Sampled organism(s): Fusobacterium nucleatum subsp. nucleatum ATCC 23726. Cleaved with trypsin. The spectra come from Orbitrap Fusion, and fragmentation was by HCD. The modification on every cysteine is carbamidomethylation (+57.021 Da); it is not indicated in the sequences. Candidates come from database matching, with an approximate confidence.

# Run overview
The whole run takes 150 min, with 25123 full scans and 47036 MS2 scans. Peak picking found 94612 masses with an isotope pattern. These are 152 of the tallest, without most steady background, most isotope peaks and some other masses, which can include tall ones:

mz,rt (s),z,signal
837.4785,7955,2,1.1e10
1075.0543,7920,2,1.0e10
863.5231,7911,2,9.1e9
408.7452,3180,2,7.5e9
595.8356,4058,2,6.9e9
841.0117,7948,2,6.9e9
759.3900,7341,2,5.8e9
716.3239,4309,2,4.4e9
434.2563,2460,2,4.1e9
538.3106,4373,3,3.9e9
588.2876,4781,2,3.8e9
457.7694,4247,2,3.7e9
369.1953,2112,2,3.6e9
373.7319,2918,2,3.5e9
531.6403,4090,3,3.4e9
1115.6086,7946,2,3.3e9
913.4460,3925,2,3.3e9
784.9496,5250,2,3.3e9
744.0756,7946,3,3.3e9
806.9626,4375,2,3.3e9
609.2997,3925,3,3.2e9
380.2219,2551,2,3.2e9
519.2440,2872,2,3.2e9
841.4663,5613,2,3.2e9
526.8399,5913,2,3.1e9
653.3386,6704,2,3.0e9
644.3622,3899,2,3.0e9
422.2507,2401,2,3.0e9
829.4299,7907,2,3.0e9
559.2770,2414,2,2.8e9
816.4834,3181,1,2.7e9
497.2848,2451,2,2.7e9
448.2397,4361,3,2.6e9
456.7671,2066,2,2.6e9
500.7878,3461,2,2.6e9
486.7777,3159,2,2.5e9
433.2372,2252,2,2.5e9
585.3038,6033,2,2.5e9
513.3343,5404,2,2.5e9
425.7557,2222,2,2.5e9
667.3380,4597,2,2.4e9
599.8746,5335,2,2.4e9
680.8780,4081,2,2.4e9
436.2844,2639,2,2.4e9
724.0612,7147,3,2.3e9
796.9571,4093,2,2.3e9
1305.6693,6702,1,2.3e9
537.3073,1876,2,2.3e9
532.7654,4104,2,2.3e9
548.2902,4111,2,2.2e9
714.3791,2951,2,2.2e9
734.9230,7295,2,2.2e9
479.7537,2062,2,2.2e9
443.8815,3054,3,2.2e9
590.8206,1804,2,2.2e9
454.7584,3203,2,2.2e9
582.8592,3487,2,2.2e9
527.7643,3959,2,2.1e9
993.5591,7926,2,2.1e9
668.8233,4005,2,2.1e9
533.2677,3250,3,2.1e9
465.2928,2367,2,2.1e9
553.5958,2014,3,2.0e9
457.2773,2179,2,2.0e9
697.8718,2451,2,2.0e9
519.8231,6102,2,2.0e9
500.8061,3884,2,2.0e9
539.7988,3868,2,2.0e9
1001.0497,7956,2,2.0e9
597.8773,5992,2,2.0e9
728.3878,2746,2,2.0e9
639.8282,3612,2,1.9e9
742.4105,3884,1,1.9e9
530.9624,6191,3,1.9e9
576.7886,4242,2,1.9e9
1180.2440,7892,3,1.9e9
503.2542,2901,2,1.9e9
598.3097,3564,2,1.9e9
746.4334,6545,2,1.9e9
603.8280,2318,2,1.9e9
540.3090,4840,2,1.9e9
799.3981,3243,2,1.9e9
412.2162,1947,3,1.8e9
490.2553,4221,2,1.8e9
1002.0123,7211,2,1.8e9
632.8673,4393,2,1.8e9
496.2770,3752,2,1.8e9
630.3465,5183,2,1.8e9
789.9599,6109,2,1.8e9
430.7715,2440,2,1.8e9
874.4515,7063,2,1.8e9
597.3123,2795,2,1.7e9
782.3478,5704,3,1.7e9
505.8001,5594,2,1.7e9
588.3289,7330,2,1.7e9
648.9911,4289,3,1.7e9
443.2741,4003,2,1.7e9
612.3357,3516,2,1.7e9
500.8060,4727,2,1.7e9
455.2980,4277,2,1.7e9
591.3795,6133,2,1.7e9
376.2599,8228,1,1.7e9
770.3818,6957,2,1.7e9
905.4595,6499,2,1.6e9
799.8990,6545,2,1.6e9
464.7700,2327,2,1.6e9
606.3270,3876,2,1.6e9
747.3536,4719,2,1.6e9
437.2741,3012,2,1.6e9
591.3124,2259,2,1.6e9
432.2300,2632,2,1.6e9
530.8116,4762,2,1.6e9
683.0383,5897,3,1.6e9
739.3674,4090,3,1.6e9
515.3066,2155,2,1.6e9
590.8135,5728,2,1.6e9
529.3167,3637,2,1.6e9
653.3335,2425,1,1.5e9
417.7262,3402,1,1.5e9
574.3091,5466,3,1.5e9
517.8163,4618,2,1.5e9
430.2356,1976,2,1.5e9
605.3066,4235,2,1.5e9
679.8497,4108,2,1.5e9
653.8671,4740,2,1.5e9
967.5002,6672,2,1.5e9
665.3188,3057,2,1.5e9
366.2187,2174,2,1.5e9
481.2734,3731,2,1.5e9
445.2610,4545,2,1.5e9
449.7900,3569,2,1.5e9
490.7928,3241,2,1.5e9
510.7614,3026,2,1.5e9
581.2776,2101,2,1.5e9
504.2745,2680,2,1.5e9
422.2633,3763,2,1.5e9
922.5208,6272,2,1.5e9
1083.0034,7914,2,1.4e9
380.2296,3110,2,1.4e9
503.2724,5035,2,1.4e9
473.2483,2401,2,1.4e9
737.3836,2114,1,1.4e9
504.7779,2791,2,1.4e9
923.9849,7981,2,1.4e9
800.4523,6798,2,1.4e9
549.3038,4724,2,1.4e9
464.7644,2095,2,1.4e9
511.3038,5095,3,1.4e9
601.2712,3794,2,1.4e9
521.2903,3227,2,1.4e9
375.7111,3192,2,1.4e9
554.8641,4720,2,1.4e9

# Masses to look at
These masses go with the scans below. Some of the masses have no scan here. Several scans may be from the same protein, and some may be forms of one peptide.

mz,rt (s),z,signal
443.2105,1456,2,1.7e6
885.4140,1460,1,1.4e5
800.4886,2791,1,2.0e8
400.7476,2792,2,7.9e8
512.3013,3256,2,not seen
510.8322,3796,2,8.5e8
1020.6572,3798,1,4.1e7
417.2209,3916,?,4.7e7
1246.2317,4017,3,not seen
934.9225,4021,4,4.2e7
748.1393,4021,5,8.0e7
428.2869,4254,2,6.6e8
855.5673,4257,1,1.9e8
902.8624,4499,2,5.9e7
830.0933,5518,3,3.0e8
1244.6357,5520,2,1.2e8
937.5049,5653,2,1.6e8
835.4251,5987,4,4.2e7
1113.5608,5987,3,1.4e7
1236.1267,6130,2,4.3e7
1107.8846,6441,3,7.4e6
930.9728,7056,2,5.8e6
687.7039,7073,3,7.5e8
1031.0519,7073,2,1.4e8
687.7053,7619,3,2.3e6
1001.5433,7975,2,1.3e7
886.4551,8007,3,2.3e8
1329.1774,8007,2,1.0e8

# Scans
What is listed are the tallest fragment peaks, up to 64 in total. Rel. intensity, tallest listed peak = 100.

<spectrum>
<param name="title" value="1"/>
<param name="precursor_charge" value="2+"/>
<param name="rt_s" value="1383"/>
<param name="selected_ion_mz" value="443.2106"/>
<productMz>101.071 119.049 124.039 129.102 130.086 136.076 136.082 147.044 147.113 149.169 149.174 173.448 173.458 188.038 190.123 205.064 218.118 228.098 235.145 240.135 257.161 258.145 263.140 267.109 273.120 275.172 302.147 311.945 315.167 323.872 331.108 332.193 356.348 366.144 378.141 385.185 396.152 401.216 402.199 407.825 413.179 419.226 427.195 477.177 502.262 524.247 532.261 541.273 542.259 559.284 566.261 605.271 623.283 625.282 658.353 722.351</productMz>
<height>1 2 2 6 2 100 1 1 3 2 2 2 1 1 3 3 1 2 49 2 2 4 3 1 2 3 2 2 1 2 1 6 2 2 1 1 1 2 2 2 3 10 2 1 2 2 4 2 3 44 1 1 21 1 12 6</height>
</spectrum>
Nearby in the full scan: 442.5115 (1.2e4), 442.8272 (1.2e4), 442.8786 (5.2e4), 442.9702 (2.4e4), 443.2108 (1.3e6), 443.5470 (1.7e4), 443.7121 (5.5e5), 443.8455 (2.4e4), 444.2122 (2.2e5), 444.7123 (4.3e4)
Fragment assignments: imm(Y) 136.08 | a2+ 235.15 | y6-CH4SO+ 559.28 | y6+ 623.28 | y7-CH4SO+ 658.35 | y4+ 419.23 | y1-H2O+ 129.10 | y3+ 332.19 | y7+ 722.35 | y2-NH3+ 258.15 | b2+ 263.14 | y2+ 275.17 | int. GM(+15.99) 205.06 | y1+ 147.11 | int. SGQ 273.12 | y2-H2O+ 257.16 | y4-NH3+ 402.20 | y5-CH4SO+ 502.26 | b3-H2O+ 302.15 | y4-H2O+ 401.22 | y1-NH3+ 130.09 | y3-NH3+ 315.17 | imm(Q) 101.07 | y5+ 566.26 | y6-H2O+ 605.27
Proposed sequence: YVGM(+15.99)SGQK
Match confidence: 0.99

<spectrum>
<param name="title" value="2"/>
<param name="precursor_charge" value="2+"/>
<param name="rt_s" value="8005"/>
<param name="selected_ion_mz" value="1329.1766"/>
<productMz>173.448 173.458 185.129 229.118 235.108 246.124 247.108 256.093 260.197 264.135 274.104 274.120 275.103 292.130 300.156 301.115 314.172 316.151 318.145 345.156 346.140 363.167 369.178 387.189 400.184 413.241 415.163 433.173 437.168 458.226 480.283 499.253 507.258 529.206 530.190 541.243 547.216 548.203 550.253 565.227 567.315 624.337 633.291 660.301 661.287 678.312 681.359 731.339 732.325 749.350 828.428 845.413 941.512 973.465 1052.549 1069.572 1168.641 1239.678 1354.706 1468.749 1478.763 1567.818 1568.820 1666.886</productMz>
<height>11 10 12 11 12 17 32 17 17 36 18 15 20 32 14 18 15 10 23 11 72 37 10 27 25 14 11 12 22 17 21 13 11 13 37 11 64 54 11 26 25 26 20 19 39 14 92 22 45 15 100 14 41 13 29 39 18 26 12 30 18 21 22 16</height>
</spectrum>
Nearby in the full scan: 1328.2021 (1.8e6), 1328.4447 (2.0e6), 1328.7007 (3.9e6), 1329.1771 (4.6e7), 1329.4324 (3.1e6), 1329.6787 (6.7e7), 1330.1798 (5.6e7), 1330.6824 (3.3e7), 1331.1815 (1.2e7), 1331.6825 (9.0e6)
Fragment assignments: y8+ 828.43 | y7+ 681.36 | b3-NH3+ 346.14 | b5-H2O+ 547.22 | b5-NH3+ 548.20 | b7-NH3+ 732.33 | y9+ 941.51 | y10+ 1069.57 | b6-NH3+ 661.29 | b3+ 363.17 | a2+ 264.14 | b2+ 292.13 | y14+ 1468.75 | y10-NH3+ 1052.55 | int. ASDI 387.19 | y6+ 624.34 | b5+ 565.23 | y12+ 1239.68 | int. VNDA 400.18 | y5+ 567.32 | y15+ isotope 1568.82 | b7-H2O+ 731.34 | int. YASD 437.17 | y4+ 480.28 | y15+ 1567.82 | b2-NH3+ 275.10 | b6-H2O+ 660.30 | int. ASD 274.10 | y11+ 1168.64 | int. NDA 301.12 | y2+ 260.20 | int. ASD-H2O 256.09 | y16+ 1666.89 | b7+ 749.35 | int. ALE 314.17 | b2-H2O+ 274.12 | int. DIAL 413.24 | b8-NH3+ 845.41 | int. DIA 300.16 | b6+ 678.31 | b9-H2O+ 973.47 | int. IA 185.13 | b4-NH3+ 433.17 | int. YA 235.11 | y13+ 1354.71 | int. DI 229.12 | b3-H2O+ 345.16 | int. SDI 316.15
Proposed sequence: QYASDIALEVVNDAVQIFGGSGYLK
Match confidence: 0.99

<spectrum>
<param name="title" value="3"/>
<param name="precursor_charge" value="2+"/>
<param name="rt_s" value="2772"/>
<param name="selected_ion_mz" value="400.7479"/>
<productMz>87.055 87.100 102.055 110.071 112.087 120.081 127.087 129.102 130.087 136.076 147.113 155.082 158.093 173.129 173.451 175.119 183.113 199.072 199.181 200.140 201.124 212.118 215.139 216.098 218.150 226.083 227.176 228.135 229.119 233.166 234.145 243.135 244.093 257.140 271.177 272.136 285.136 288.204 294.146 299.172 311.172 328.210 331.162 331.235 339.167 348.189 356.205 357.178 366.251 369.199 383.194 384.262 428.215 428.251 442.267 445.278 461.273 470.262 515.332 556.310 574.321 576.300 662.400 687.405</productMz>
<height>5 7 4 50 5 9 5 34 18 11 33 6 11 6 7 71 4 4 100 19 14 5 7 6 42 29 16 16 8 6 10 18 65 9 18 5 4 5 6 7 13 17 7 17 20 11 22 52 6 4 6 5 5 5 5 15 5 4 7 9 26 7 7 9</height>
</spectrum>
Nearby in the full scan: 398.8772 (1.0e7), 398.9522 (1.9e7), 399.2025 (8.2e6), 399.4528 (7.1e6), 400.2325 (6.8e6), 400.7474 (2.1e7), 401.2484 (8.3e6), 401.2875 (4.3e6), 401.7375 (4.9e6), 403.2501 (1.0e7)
Fragment assignments: a2+ 199.18 | int. IEN 357.18 | y2+ 218.15 | y1-H2O+ 129.10 | y1+ 147.11 | y5+ 574.32 | int. IEN-H2O 339.17 | y2-H2O+ 200.14 | y1-NH3+ 130.09 | y3+ 331.24 | b2+ 227.18 | y4+ 445.28 | y2-NH3+ 201.12 | y5-H2O+ 556.31 | y6+ 687.41 | int. NLA 299.17 | imm(N) 87.06 | y4-NH3+ 428.25 | a4+ 442.27 | int. ENLA 428.22 | b4+ 470.26 | imm(E) 102.06
Proposed sequence: LIENLAK
Match confidence: 0.99

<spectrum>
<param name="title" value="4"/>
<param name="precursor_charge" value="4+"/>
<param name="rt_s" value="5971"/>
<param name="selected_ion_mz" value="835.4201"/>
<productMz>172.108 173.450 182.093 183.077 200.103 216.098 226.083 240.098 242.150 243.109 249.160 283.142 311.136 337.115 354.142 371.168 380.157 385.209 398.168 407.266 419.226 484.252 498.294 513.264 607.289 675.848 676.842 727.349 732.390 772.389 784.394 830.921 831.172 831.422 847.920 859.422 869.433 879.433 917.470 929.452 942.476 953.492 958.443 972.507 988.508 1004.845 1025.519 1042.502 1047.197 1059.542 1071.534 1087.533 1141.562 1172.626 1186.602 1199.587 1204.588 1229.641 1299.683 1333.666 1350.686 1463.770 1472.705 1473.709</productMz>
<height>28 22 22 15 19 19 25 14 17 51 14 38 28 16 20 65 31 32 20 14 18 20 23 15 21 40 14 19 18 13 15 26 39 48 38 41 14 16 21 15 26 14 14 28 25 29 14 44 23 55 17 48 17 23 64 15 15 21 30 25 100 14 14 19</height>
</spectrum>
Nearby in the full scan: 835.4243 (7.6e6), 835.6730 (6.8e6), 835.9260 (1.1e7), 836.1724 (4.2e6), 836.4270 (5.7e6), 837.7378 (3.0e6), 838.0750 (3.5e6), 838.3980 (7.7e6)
Fragment assignments: y12+ 1350.69 | prec-NH3++++ isotope 831.42 | y12++ 675.85 | prec-NH3++++ 831.17 | b17-H2O++ 847.92 | b4-NH3+ 311.14 | a2+ 172.11 | prec-H2O++++ 830.92 | y25+++ 942.48 | y12-NH3+ 1333.67 | y29+++ 1047.20 | b2-H2O+ 182.09 | y6+ 607.29 | b5-NH3+ 398.17 | b2+ 200.10 | int. GAS 216.10 | b15-H2O++ 727.35 | y13++ 732.39 | y4+ 419.23 | y9++ 513.26 | b2-NH3+ 183.08 | b18-H2O++ 929.45 | y9+ 1025.52 | y13+ 1463.77 | b3-NH3+ 240.10
Proposed sequence: QAGASVGCSRPVAETLQYLPLDRYVGMSGQK
Match confidence: 0.90

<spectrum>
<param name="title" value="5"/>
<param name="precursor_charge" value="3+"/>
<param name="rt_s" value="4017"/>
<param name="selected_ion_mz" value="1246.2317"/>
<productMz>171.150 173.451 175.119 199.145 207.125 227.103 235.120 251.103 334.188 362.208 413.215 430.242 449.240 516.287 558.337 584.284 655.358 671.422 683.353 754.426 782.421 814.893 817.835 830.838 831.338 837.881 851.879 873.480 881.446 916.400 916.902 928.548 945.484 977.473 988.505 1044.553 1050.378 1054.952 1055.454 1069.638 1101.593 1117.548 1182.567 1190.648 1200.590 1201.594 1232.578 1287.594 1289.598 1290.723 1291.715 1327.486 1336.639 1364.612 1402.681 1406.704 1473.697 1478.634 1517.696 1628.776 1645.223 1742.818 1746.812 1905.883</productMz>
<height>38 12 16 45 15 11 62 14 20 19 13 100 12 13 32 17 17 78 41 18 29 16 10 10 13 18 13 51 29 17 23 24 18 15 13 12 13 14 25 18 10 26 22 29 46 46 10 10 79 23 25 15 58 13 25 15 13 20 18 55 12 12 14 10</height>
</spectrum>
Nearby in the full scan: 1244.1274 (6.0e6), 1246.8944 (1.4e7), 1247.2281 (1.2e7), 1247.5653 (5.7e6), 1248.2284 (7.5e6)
Fragment assignments: y4+ 430.24 | y12+ 1289.60 | y6+ 671.42 | int. PH 235.12 | y15+ 1628.78 | y8+ 873.48 | b2+ 199.15 | b6+ 683.35 | a2+ 171.15 | y5+ 558.34 | b7+ 782.42 | y10+ 1117.55 | b18++ isotope 1055.45 | y13+ 1402.68 | b16++ isotope 916.90 | int. PHV 334.19 | b3+ 362.21 | a7+ 754.43 | b8+ 945.48 | b16++ 916.40 | a6+ 655.36 | y1+ 175.12 | y15++ 814.89 | int. PH-CO 207.13 | int. YS 251.10 | b18++ 1054.95 | y9+ 988.51 | b15++ 851.88 | y4-NH3+ 413.22 | b4+ 449.24 | y16+ 1742.82 | b29-H2O++ 1645.22 | b9+ 1044.55 | int. PE 227.10 | y11+ 1232.58 | y17+ 1905.88
Proposed sequence: VVYSPHVYVCSGCGHEYNPEIGDEDSDIKPGTR
Match confidence: 0.99

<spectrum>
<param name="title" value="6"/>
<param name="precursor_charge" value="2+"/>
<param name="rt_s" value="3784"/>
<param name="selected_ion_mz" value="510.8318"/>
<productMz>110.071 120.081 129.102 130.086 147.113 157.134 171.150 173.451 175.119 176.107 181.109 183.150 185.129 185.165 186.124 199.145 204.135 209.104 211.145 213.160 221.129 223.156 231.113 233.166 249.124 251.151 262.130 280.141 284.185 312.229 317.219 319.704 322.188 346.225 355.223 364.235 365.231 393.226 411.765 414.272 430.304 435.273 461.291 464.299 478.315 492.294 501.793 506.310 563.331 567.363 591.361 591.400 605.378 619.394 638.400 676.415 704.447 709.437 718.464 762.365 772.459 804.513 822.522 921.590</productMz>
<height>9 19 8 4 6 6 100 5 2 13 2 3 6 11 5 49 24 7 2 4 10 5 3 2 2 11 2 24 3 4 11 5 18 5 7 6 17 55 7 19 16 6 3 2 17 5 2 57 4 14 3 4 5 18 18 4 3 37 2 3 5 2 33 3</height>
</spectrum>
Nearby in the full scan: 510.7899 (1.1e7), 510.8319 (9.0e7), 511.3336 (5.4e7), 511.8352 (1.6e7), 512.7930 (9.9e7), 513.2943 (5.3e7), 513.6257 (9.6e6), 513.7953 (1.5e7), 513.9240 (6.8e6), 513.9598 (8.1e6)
Fragment assignments: a2+ 171.15 | int. IAAH 393.23 | b2+ 199.15 | y7+ 709.44 | y8+ 822.52 | int. AAH 280.14 | y2+ 204.14 | int. AHL 322.19 | y6+ 638.40 | y4+ 430.30 | y5+ 567.36 | int. VI-CO 185.17 | y3+ 317.22 | int. HL 251.15 | imm(H) 110.07 | y1-H2O+ 129.10 | int. AH 209.10 | y7++ 355.22 | y8++ 411.77 | int. IA 185.13 | int. HLI 364.24 | int. AHLI 435.27 | y1+ 147.11 | int. IA-CO 157.13 | y6++ 319.70 | int. HL-CO 223.16 | y2-H2O+ 186.12 | b3+ 312.23 | y1-NH3+ 130.09 | int. VI 213.16 | y5++ 284.19 | y9+ 921.59 | b6+ 591.36 | b7+ 704.45 | int. AH-CO 181.11
Proposed sequence: VVIAAHLIGK
Match confidence: 0.99

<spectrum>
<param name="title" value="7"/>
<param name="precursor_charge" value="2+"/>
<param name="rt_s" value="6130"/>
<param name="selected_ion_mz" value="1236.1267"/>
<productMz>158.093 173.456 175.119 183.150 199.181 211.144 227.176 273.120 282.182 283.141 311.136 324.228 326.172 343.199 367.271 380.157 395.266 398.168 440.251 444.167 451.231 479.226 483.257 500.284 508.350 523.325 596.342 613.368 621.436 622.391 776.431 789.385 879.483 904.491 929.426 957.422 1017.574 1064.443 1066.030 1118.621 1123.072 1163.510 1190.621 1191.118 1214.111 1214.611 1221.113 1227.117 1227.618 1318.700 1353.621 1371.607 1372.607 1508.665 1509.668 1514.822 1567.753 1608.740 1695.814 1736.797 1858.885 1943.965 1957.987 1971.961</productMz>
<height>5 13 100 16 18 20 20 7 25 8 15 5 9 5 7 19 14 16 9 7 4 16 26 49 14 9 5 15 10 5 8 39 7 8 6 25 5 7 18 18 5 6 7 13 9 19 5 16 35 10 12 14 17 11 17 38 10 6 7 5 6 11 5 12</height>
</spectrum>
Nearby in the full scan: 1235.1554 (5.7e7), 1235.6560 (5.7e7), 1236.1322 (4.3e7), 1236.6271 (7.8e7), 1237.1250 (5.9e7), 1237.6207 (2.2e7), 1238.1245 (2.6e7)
Fragment assignments: y1+ 175.12 | y4+ 500.28 | y13+ 1514.82 | prec-NH3++ 1227.62 | y4-NH3+ 483.26 | b10+ 957.42 | int. LP 211.14 | b5-H2O+ 380.16 | y9+ 1118.62 | b6-H2O+ 479.23 | b5+ 398.17 | prec-H2O++ 1227.12 | int. LP-CO 183.15 | b4+ 311.14 | y5+ 613.37 | b19+ 1971.96 | b14+ 1353.62 | a19+ 1943.97 | y11+ 1318.70 | b16+ 1567.75 | int. PLD 326.17 | y6+ 776.43 | a4+ 283.14 | y7+ 904.49 | y15++ 879.48 | y2-NH3+ 273.12 | b17+ 1695.81 | a10+ 929.43 | b18+ 1858.89 | int. LPL 324.23 | y1-NH3+ 158.09 | int. TLQ 343.20 | y17-NH3+ 1957.99 | y5-NH3+ 596.34 | y8+ 1017.57
Proposed sequence: (-17.03)-QAGASVGCSRPVAETLQYLPLDR
Match confidence: 0.99

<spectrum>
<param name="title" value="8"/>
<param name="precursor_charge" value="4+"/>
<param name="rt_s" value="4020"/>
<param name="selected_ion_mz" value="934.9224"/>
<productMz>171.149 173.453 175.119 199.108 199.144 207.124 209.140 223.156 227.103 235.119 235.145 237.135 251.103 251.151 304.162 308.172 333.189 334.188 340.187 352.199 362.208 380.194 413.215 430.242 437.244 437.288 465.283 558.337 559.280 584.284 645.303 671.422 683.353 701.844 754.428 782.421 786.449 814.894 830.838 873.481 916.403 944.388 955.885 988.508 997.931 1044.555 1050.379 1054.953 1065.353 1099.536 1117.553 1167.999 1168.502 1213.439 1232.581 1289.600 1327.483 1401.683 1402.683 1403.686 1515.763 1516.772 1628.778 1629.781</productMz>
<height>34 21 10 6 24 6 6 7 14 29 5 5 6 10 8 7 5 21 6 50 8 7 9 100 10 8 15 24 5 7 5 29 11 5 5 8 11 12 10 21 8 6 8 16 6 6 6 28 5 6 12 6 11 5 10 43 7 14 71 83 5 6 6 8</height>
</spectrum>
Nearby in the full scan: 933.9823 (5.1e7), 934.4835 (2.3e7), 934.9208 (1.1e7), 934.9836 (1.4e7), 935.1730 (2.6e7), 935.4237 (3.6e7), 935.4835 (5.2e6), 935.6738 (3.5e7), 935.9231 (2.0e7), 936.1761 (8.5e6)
The same neutral mass as scan 5, at another charge and at about the same time. Shared peaks include scan 5's y8+, y9+, y10+, y11+, y12+, y13+, y15+ and y15++.
Fragment assignments: y4+ 430.24 | y13+ isotope 1403.69 | y13+ 1402.68 | y12+ 1289.60 | a2+ 171.15 | int. PH 235.12 | y6+ 671.42 | b18++ 1054.95 | b2+ 199.14 | y5+ 558.34 | int. PHV 334.19 | y8+ 873.48 | y9+ 988.51 | int. PE 227.10 | y15++ 814.89 | y10+ 1117.55 | y7+ 786.45 | b6+ 683.35 | b20++ isotope 1168.50 | y11+ 1232.58 | y1+ 175.12 | y8++ 437.24 | y4-NH3+ 413.22 | b3+ 362.21 | b16++ 916.40 | b7+ 782.42 | y15+ isotope 1629.78 | y15+ 1628.78 | b17++ 997.93 | int. PEI 340.19 | y10-H2O+ 1099.54 | int. PH-CO 207.12 | b20++ 1168.00 | int. HV-CO 209.14 | int. PE-CO 199.11 | int. YS 251.10 | b9+ 1044.56 | y13++ 701.84 | y12++ 645.30 | int. HV 237.14 | y10++ 559.28 | a7+ 754.43 | y3+ 333.19
Proposed sequence: VVYSPHVYVCSGCGHEYNPEIGDEDSDIKPGTR
Match confidence: 0.99

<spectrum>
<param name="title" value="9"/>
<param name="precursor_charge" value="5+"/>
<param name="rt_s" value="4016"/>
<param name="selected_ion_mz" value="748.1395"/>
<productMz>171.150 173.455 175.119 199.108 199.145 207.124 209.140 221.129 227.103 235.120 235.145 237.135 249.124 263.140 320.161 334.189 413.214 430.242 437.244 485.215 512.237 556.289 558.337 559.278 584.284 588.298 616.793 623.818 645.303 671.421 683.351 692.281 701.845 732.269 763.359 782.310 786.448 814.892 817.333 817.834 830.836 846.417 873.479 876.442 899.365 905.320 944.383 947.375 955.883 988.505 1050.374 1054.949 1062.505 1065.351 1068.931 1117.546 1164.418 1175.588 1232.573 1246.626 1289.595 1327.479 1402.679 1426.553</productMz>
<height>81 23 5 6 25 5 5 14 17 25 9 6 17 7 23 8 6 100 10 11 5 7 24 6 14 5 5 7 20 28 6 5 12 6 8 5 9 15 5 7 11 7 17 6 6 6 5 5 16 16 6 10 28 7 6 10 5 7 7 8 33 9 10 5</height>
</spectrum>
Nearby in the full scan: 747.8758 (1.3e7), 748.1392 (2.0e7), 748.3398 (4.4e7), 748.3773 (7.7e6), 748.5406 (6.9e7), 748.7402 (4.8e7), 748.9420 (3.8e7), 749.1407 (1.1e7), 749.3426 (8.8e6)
The same neutral mass as scan 8, in a different charge state and at about the same time. Shared peaks include that scan's y10+, y10++, y11+, y12+, y12++, y13+, y13++ and y15++.
Fragment assignments: y4+ 430.24 | a2+ 171.15 | y12+ 1289.60 | y6+ 671.42 | b2+ 199.15 | int. PH 235.12 | y5+ 558.34 | y12++ 645.30 | y8+ 873.48 | int. PE 227.10 | y9+ 988.51 | y15++ 814.89 | y13++ 701.85 | int. YSPH 485.22 | y10+ 1117.55 | b18++ 1054.95 | y13+ 1402.68 | y8++ 437.24 | y7+ 786.45 | int. VY-CO 235.15 | int. PHV 334.19 | int. VY 263.14 | y11+ 1232.57 | int. HV 237.14 | y10++ 559.28 | y4-NH3+ 413.21 | int. PE-CO 199.11 | b6+ 683.35 | int. PH-CO 207.12 | y11++ 616.79 | int. PEIGD 512.24 | y1+ 175.12 | int. HV-CO 209.14
Proposed sequence: VVYSPHVYVCSGCGHEYNPEIGDEDSDIKPGTR
Match confidence: 0.90
Another precursor seems to contribute: TFAIGEIDEESRK, 2+, precursor 747.88. Ions: b2+ 249.12 | b3+ 320.16 | y6+ 763.36 | y7+ 876.44 | y9+ 1062.51 | y10+ 1175.59 | y11+ 1246.63

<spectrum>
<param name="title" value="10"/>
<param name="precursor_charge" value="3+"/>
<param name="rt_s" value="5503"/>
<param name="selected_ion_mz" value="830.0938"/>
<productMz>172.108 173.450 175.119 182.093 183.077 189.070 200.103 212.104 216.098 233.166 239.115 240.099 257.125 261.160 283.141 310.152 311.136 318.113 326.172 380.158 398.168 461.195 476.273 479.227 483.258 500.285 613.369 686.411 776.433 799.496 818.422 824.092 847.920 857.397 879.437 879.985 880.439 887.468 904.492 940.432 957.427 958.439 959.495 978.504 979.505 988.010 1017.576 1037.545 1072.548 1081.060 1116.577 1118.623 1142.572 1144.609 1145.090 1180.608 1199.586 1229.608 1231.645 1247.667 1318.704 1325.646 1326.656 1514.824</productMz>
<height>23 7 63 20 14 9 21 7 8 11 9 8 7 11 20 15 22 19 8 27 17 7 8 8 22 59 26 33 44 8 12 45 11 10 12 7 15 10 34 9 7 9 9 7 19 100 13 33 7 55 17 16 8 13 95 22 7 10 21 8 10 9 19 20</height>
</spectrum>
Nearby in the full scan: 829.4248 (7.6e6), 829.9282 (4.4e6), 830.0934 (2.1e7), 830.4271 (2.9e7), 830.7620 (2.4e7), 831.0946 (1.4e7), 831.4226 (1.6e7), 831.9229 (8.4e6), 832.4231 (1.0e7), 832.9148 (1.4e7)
Compared with scan 7, this peptide measures about 17.02 Da heavier. Shared peaks include that scan's y4+, y5+, y6+, y7+, y8+, y9+, y11+ and y13+.
Fragment assignments: y17++ 988.01 | y21++ 1145.09 | y1+ 175.12 | y4+ 500.29 | y19++ 1081.06 | prec-H2O+++ 824.09 | y6+ 776.43 | y7+ 904.49 | y18++ 1037.55 | y5+ 613.37 | a2+ 172.11 | y4-NH3+ 483.26 | y22++ 1180.61 | b4-NH3+ 311.14 | b2+ 200.10 | y13+ 1514.82 | b2-H2O+ 182.09 | y17-NH3++ 979.51 | y20++ 1116.58 | b5-NH3+ 398.17 | y9+ 1118.62 | b4-H2O+ 310.15 | b2-NH3+ 183.08 | y8+ 1017.58 | b17-H2O++ 847.92 | y7-NH3+ 887.47 | y11+ 1318.70 | b3-H2O+ 239.12 | y16++ 959.50 | int. PLD 326.17 | y10+ 1247.67 | int. GAS 216.10 | b3-NH3+ 240.10 | b3+ 257.13 | b10-NH3+ 957.43 | int. GCSR 461.20 | y19-NH3++ 1072.55
Proposed sequence: QAGASVGCSRPVAETLQYLPLDR
Match confidence: 0.99

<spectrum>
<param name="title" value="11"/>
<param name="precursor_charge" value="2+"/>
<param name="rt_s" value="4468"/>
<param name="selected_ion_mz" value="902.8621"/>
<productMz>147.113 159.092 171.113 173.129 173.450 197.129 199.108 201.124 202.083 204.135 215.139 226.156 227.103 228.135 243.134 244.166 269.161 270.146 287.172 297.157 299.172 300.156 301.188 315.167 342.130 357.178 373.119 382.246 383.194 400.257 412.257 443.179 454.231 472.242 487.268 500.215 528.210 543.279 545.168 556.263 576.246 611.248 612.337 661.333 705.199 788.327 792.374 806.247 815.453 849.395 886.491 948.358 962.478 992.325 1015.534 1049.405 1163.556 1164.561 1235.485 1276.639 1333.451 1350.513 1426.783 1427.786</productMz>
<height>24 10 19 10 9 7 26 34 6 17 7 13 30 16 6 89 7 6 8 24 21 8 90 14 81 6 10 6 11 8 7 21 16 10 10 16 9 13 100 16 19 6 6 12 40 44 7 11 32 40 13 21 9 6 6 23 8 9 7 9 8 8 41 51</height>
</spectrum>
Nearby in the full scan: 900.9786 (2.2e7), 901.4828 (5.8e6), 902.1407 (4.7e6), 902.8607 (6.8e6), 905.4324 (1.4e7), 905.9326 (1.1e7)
Fragment assignments: int. PDCGD 545.17 | y2+ 244.17 | int. PED 342.13 | y7+ 788.33 | a2+ 201.12 | y1+ 147.11 | y9+ 1049.41 | y8+ 948.36 | y5+ 576.25 | y2-H2O+ 226.16 | int. CPD 373.12 | imm(W) 159.09 | int. PEDW 528.21 | y11+ 1350.51 | y10+ 1235.49
Proposed sequence: DLPEDWTCPDCGDPK
Match confidence: 0.99

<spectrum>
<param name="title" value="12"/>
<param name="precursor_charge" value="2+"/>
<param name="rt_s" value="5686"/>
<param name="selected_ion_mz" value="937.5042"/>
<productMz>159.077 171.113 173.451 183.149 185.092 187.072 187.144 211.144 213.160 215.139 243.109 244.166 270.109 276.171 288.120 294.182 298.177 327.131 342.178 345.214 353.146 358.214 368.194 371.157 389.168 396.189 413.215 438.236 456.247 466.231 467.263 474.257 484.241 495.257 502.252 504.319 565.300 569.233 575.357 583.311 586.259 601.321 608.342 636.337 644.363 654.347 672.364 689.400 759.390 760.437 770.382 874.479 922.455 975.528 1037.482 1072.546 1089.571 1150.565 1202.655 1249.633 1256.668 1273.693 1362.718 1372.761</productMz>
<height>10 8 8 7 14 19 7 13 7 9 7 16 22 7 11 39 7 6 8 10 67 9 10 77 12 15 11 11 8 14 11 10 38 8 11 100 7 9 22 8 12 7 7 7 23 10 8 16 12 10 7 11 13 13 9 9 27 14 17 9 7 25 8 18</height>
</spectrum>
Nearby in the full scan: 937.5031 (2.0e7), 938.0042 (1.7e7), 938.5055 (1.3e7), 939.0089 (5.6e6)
Fragment assignments: y4+ 504.32 | b4-H2O+ 371.16 | y2+ 294.18 | b5-H2O+ 484.24 | y10+ 1089.57 | y12+ 1273.69 | a7+ 644.36 | b3-H2O+ 270.11 | y5+ 575.36 | b2+ 187.07 | y13+ 1372.76 | y11+ 1202.66 | y6+ 689.40 | int. PI 211.14 | y9+ 975.53 | b4+ 389.17 | b3+ 288.12 | y8+ 874.48 | b5+ 502.25 | a5+ 474.26 | y7+ 760.44 | a2+ 159.08 | b7-H2O+ 654.35 | int. TI 215.14 | int. PIF 358.21 | y10-NH3+ 1072.55 | b7+ 672.36 | int. VA 171.11 | b6-H2O+ 583.31 | int. TI-CO 187.14 | y2-H2O+ 276.17 | int. PI-CO 183.15 | int. IV 213.16 | b6+ 601.32 | y12-NH3+ 1256.67
Proposed sequence: DATTIVAINTNANAPIFK
Match confidence: 0.99

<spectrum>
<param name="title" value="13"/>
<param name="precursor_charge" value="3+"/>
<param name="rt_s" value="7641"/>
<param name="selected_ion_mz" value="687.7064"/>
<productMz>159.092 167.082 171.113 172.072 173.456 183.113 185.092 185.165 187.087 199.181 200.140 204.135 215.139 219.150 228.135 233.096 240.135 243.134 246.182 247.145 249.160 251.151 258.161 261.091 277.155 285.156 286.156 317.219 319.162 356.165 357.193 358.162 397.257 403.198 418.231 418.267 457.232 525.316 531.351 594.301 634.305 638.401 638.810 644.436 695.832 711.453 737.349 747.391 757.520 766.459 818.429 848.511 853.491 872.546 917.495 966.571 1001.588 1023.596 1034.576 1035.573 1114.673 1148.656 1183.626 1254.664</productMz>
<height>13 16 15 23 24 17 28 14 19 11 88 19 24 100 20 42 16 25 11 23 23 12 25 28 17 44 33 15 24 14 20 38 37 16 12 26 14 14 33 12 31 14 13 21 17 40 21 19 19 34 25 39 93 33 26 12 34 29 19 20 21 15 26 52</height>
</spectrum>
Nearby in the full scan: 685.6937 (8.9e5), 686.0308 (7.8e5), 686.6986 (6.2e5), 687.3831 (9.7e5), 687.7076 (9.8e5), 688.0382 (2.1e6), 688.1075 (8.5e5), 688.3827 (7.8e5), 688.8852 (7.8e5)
Fragment assignments: a2+ 219.15 | y8+ 853.49 | y12+ 1254.66 | int. GNL 285.16 | y3+ 397.26 | y7+ 766.46 | b3-H2O+ 286.16 | y10+ 1023.60 | y11+ 1183.63 | b2+ 247.15 | y4+ 525.32 | y5+ 638.40 | y9+ 966.57
Proposed sequence: FVGNLYIACGISGALQHLK
Match confidence: 0.99
Another precursor seems to contribute: VWAVIEDVIADHPVLLNR, 3+, precursor 687.05. Ions: b3+ 357.19 | y6+ 711.45 | y7+ 848.51 | y9+ 1034.58

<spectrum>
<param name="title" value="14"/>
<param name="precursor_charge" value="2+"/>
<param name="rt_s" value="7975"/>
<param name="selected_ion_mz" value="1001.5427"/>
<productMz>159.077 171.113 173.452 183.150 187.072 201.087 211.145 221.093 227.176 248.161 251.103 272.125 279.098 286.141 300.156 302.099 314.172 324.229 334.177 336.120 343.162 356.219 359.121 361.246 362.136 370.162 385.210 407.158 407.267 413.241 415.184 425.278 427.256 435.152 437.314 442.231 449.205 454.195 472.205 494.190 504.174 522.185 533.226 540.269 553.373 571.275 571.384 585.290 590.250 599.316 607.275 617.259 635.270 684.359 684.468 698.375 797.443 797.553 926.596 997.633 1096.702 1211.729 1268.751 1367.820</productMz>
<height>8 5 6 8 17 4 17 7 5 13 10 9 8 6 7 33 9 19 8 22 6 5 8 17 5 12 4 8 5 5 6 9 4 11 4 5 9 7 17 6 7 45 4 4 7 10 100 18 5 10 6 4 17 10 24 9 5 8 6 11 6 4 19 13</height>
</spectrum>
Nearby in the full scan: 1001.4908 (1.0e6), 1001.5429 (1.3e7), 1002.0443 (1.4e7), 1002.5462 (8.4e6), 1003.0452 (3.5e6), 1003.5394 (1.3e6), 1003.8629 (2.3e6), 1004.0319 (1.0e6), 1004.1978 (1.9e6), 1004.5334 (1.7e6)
Fragment assignments: y5+ 571.38 | b5+ 522.19 | b3+ 302.10 | y6+ 684.47 | int. DYG 336.12 | int. ILP 324.23 | y12+ 1268.75 | int. LP 211.15 | y3+ 361.25 | b6+ 635.27 | b2+ 187.07 | y2+ 248.16 | y13+ 1367.82 | y9+ 997.63 | int. DY-CO 251.10 | int. PLLT 425.28 | int. AEI 314.17 | int. VGD 272.13 | int. DYGI 449.21 | int. YGI 334.18 | int. ADYG 407.16 | int. DY 279.10 | int. LP-CO 183.15 | y7+ 797.55 | a2+ 159.08 | int. YG 221.09 | b5-H2O+ 504.17 | y5-H2O+ 553.37 | int. VAE 300.16 | a6+ 607.28 | int. DVAE 415.18 | int. GDVA 343.16 | y8+ 926.60 | int. DVA 286.14 | y10+ 1096.70 | a5+ 494.19 | int. GI 171.11 | int. VAEI 413.24 | int. EIL 356.22 | int. IL 227.18 | y11+ 1211.73 | int. IVGD 385.21 | int. ILPL 437.31 | int. AEIL 427.26 | int. AE 201.09 | b6-H2O+ 617.26
Proposed sequence: N(+0.98)ADYGIVGDVAEILPLLTK
Match confidence: 0.98

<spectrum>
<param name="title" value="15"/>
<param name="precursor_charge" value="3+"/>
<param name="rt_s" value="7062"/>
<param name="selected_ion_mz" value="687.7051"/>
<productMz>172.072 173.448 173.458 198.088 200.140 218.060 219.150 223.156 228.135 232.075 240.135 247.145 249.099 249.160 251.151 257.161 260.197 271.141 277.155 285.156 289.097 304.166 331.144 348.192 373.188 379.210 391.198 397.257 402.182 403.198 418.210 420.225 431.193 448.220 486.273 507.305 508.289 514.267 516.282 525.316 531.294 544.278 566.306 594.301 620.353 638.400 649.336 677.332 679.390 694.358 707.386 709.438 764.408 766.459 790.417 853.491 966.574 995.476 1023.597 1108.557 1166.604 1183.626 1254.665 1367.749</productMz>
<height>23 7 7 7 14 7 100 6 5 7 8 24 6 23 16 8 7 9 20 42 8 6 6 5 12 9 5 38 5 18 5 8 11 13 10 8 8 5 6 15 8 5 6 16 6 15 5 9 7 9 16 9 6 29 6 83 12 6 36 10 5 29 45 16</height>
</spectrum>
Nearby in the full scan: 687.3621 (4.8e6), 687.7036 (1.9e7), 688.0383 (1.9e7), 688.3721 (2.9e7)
Same precursor as scan 13, but 10 min earlier. The peaks in common include that scan's y4+, y5+, y7+, y8+, y9+, y10+, y11+ and y12+.
Fragment assignments: a2+ 219.15 | y8+ 853.49 | y12+ 1254.67 | int. GNL 285.16 | y3+ 397.26 | y10+ 1023.60 | y7+ 766.46 | y11+ 1183.63 | b2+ 247.15 | int. LY-CO 249.16 | int. GN 172.07 | int. LY 277.16 | int. HL 251.15 | y13+ 1367.75 | y5+ 638.40 | y4+ 525.32 | int. NL-CO 200.14 | int. GNLY 448.22 | y9+ 966.57 | int. LQH 379.21 | b6-NH3+ 677.33 | y6+ 709.44 | b6+ 694.36 | int. VGN 271.14 | y4-NH3+ 508.29 | int. ACG 289.10 | b5+ 531.29 | y4-H2O+ 507.31 | int. CG 218.06 | y2+ 260.20 | int. AC 232.08 | int. CGI 331.14 | b3+ 304.17 | int. HL-CO 223.16 | b7-NH3+ 790.42 | int. NLY 391.20 | b4+ 418.21 | int. IACG 402.18 | int. NL 228.14 | int. YIA 348.19 | b5-NH3+ 514.27 | y11-NH3+ 1166.60
Proposed sequence: FVGNLYIACGISGALQHLK
Match confidence: 0.99

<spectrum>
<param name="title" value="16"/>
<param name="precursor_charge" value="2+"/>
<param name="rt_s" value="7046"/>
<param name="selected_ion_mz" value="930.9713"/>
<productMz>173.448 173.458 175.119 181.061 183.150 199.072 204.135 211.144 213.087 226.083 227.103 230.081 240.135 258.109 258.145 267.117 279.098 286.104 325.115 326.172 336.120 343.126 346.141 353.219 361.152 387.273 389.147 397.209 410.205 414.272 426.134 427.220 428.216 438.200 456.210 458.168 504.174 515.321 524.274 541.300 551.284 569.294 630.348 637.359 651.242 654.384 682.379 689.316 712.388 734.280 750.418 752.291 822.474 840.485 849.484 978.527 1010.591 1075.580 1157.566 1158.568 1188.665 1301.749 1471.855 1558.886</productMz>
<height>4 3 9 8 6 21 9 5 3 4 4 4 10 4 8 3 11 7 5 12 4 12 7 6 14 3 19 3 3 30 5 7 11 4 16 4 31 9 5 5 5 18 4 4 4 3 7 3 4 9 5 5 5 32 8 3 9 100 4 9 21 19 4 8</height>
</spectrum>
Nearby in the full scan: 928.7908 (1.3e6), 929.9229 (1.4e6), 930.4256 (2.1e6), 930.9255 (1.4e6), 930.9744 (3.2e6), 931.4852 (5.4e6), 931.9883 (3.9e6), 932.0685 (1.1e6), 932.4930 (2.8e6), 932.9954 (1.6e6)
Fragment assignments: y8+ 840.49 | b5+ 504.17 | y4+ 414.27 | b4+ 389.15 | a4+ 361.15 | int. PLD 326.17 | int. TVG-H2O 240.14 | y2+ 204.14 | y5+ 515.32 | b7-H2O+ 734.28 | y10+ 1010.59 | int. TVG 258.15 | int. PLDT 427.22 | b7+ 752.29 | int. PLDTP 524.27 | y8-H2O+ 822.47 | int. GYD 336.12 | b3+ 226.08 | int. PLDTPI 637.36 | y6+ 630.35 | b6+ 651.24
Proposed sequence: AD(-18.01)GYDFTVGIPLDTPIGK
Match confidence: 0.85
Also possible: another sequence or form - 0.15

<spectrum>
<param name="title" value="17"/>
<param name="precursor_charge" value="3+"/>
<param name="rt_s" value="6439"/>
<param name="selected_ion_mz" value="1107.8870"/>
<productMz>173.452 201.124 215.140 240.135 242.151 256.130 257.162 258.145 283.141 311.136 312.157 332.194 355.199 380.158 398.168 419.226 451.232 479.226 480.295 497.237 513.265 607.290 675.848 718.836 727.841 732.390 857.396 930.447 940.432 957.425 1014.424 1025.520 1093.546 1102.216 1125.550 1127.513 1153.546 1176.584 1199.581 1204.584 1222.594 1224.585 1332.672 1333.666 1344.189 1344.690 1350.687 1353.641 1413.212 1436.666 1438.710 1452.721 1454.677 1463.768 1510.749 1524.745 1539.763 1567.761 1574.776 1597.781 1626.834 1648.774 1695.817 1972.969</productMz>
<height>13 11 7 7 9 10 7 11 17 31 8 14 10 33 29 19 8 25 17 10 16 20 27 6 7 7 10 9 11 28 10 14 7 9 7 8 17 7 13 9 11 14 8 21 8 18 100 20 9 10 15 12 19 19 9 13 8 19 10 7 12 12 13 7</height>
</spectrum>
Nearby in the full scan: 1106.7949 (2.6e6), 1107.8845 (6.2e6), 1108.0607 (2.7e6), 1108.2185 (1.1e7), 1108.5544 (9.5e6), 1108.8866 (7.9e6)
Relative to scan 4, the neutral mass is about 17.01 Da lighter. Recurring here: scan 4's y4+, y6+, y9+, y9++, y12+, y12++, y13+ and y13++.
Fragment assignments: y12+ 1350.69 | b5-H2O+ 380.16 | b4+ 311.14 | b5+ 398.17 | b10+ 957.43 | y12++ 675.85 | b6-H2O+ 479.23 | y12-NH3+ 1333.67 | y6+ 607.29 | y13+ 1463.77 | b15+ 1454.68 | y4+ 419.23 | b16+ 1567.76 | a4+ 283.14 | b12+ 1153.55 | y9++ 513.27 | b13+ 1224.59 | y3+ 332.19 | y9+ 1025.52 | b17+ 1695.82 | y14+ 1626.83 | y2-NH3+ 258.15 | b6+ 497.24 | b15-H2O+ 1436.67 | prec-NH3+++ 1102.22 | int. LQ 242.15 | y25++ 1413.21 | y12-H2O+ 1332.67 | a16+ 1539.76 | int. TL 215.14 | b15++ 727.84 | y13++ 732.39 | a12+ 1125.55 | y2-H2O+ 257.16 | b15-H2O++ 718.84
Proposed sequence: (-17.03)-QAGASVGCSRPVAETLQYLPLDRYVGMSGQK
Match confidence: 0.99

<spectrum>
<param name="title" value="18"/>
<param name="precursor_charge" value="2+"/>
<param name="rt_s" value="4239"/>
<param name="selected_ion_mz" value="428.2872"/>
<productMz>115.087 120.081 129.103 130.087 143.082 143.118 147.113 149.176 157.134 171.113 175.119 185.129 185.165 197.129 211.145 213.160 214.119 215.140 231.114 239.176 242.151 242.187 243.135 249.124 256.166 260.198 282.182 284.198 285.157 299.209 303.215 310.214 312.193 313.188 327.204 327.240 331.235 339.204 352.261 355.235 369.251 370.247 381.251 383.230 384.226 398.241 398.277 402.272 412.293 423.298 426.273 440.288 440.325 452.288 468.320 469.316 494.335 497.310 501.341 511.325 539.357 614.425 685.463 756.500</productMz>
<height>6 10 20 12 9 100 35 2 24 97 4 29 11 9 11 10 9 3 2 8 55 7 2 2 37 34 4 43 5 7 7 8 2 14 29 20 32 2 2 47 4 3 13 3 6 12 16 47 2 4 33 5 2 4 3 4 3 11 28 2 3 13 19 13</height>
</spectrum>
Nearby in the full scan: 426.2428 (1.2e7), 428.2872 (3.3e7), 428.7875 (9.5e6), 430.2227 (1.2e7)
Fragment assignments: a2+ 143.12 | b2+ 171.11 | b3+ 242.15 | y4+ 402.27 | b4+ 355.24 | int. ALV 284.20 | int. AAL 256.17 | y1+ 147.11 | y2+ 260.20 | y3+ 331.24 | int. AL 185.13 | y5+ 501.34 | int. AL-CO 157.13 | a4+ 327.24 | y1-H2O+ 129.10 | y7+ 685.46 | y6+ 614.43 | y8+ 756.50 | y1-NH3+ 130.09 | int. LV-CO 185.17 | int. LV 213.16 | int. AA 143.08 | y2-H2O+ 242.19 | int. AA-CO 115.09
Proposed sequence: VAALVAALK
Match confidence: 0.99

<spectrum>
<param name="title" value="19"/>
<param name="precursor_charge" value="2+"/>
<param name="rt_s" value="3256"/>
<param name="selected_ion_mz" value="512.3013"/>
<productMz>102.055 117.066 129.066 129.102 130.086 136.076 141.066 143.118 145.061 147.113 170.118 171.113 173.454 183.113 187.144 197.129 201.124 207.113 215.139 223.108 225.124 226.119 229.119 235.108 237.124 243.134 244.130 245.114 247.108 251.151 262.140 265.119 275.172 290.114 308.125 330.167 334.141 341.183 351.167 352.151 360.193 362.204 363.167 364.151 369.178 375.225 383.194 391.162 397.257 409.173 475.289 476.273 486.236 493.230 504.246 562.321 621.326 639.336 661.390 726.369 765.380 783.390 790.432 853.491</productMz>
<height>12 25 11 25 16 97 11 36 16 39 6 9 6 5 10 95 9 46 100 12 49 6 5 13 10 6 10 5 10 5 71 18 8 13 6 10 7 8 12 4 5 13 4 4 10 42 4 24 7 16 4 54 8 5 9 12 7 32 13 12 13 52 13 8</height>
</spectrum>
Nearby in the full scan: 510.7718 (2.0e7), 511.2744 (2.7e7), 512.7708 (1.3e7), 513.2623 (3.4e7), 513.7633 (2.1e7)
Fragment assignments: none made
Proposed sequence: not identified

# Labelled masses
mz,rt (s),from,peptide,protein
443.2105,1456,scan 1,YVGM(+15.99)SGQK,bcd
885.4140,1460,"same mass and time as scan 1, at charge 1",YVGM(+15.99)SGQK,bcd
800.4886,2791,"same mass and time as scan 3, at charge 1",LIENLAK,bcd
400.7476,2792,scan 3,LIENLAK,bcd
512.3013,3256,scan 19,unknown,-
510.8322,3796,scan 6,VVIAAHLIGK,bcd
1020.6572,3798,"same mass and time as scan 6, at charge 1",VVIAAHLIGK,bcd
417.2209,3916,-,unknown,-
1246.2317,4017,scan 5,VVYSPHVYVCSGCGHEYNPEIGDEDSDIKPGTR,bcd
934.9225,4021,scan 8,VVYSPHVYVCSGCGHEYNPEIGDEDSDIKPGTR,bcd
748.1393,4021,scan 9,VVYSPHVYVCSGCGHEYNPEIGDEDSDIKPGTR,bcd
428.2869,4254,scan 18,VAALVAALK,bcd
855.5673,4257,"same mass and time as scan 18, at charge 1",VAALVAALK,bcd
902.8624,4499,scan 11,DLPEDWTCPDCGDPK,bcd
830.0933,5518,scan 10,QAGASVGCSRPVAETLQYLPLDR,bcd
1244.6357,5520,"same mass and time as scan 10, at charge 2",QAGASVGCSRPVAETLQYLPLDR,bcd
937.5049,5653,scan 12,DATTIVAINTNANAPIFK,bcd
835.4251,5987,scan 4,QAGASVGCSRPVAETLQYLPLDRYVGMSGQK,bcd
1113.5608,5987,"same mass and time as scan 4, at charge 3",QAGASVGCSRPVAETLQYLPLDRYVGMSGQK,bcd
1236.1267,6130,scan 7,(-17.03)-QAGASVGCSRPVAETLQYLPLDR,bcd
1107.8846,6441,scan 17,(-17.03)-QAGASVGCSRPVAETLQYLPLDRYVGMSGQK,bcd
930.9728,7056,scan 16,AD(-18.01)GYDFTVGIPLDTPIGK,bcd
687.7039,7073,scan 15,FVGNLYIACGISGALQHLK,bcd
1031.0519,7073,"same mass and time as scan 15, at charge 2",FVGNLYIACGISGALQHLK,bcd
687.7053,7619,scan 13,FVGNLYIACGISGALQHLK,bcd
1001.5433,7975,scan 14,N(+0.98)ADYGIVGDVAEILPLLTK,bcd
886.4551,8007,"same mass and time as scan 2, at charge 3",QYASDIALEVVNDAVQIFGGSGYLK,bcd
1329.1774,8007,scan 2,QYASDIALEVVNDAVQIFGGSGYLK,bcd

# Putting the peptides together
- Scans 1, 2, 3, 4, 5, 6, 7, 8, 9, 10, 11, 12, 13, 14, 15, 16, 17 and 18: 13 peptides of Rubredoxin (bcd, D5RDA0). These scans cover residues 321-345, 371-380, 415-441, 460-516, 520-556, 580-612 and 615-629 of its 636 residues.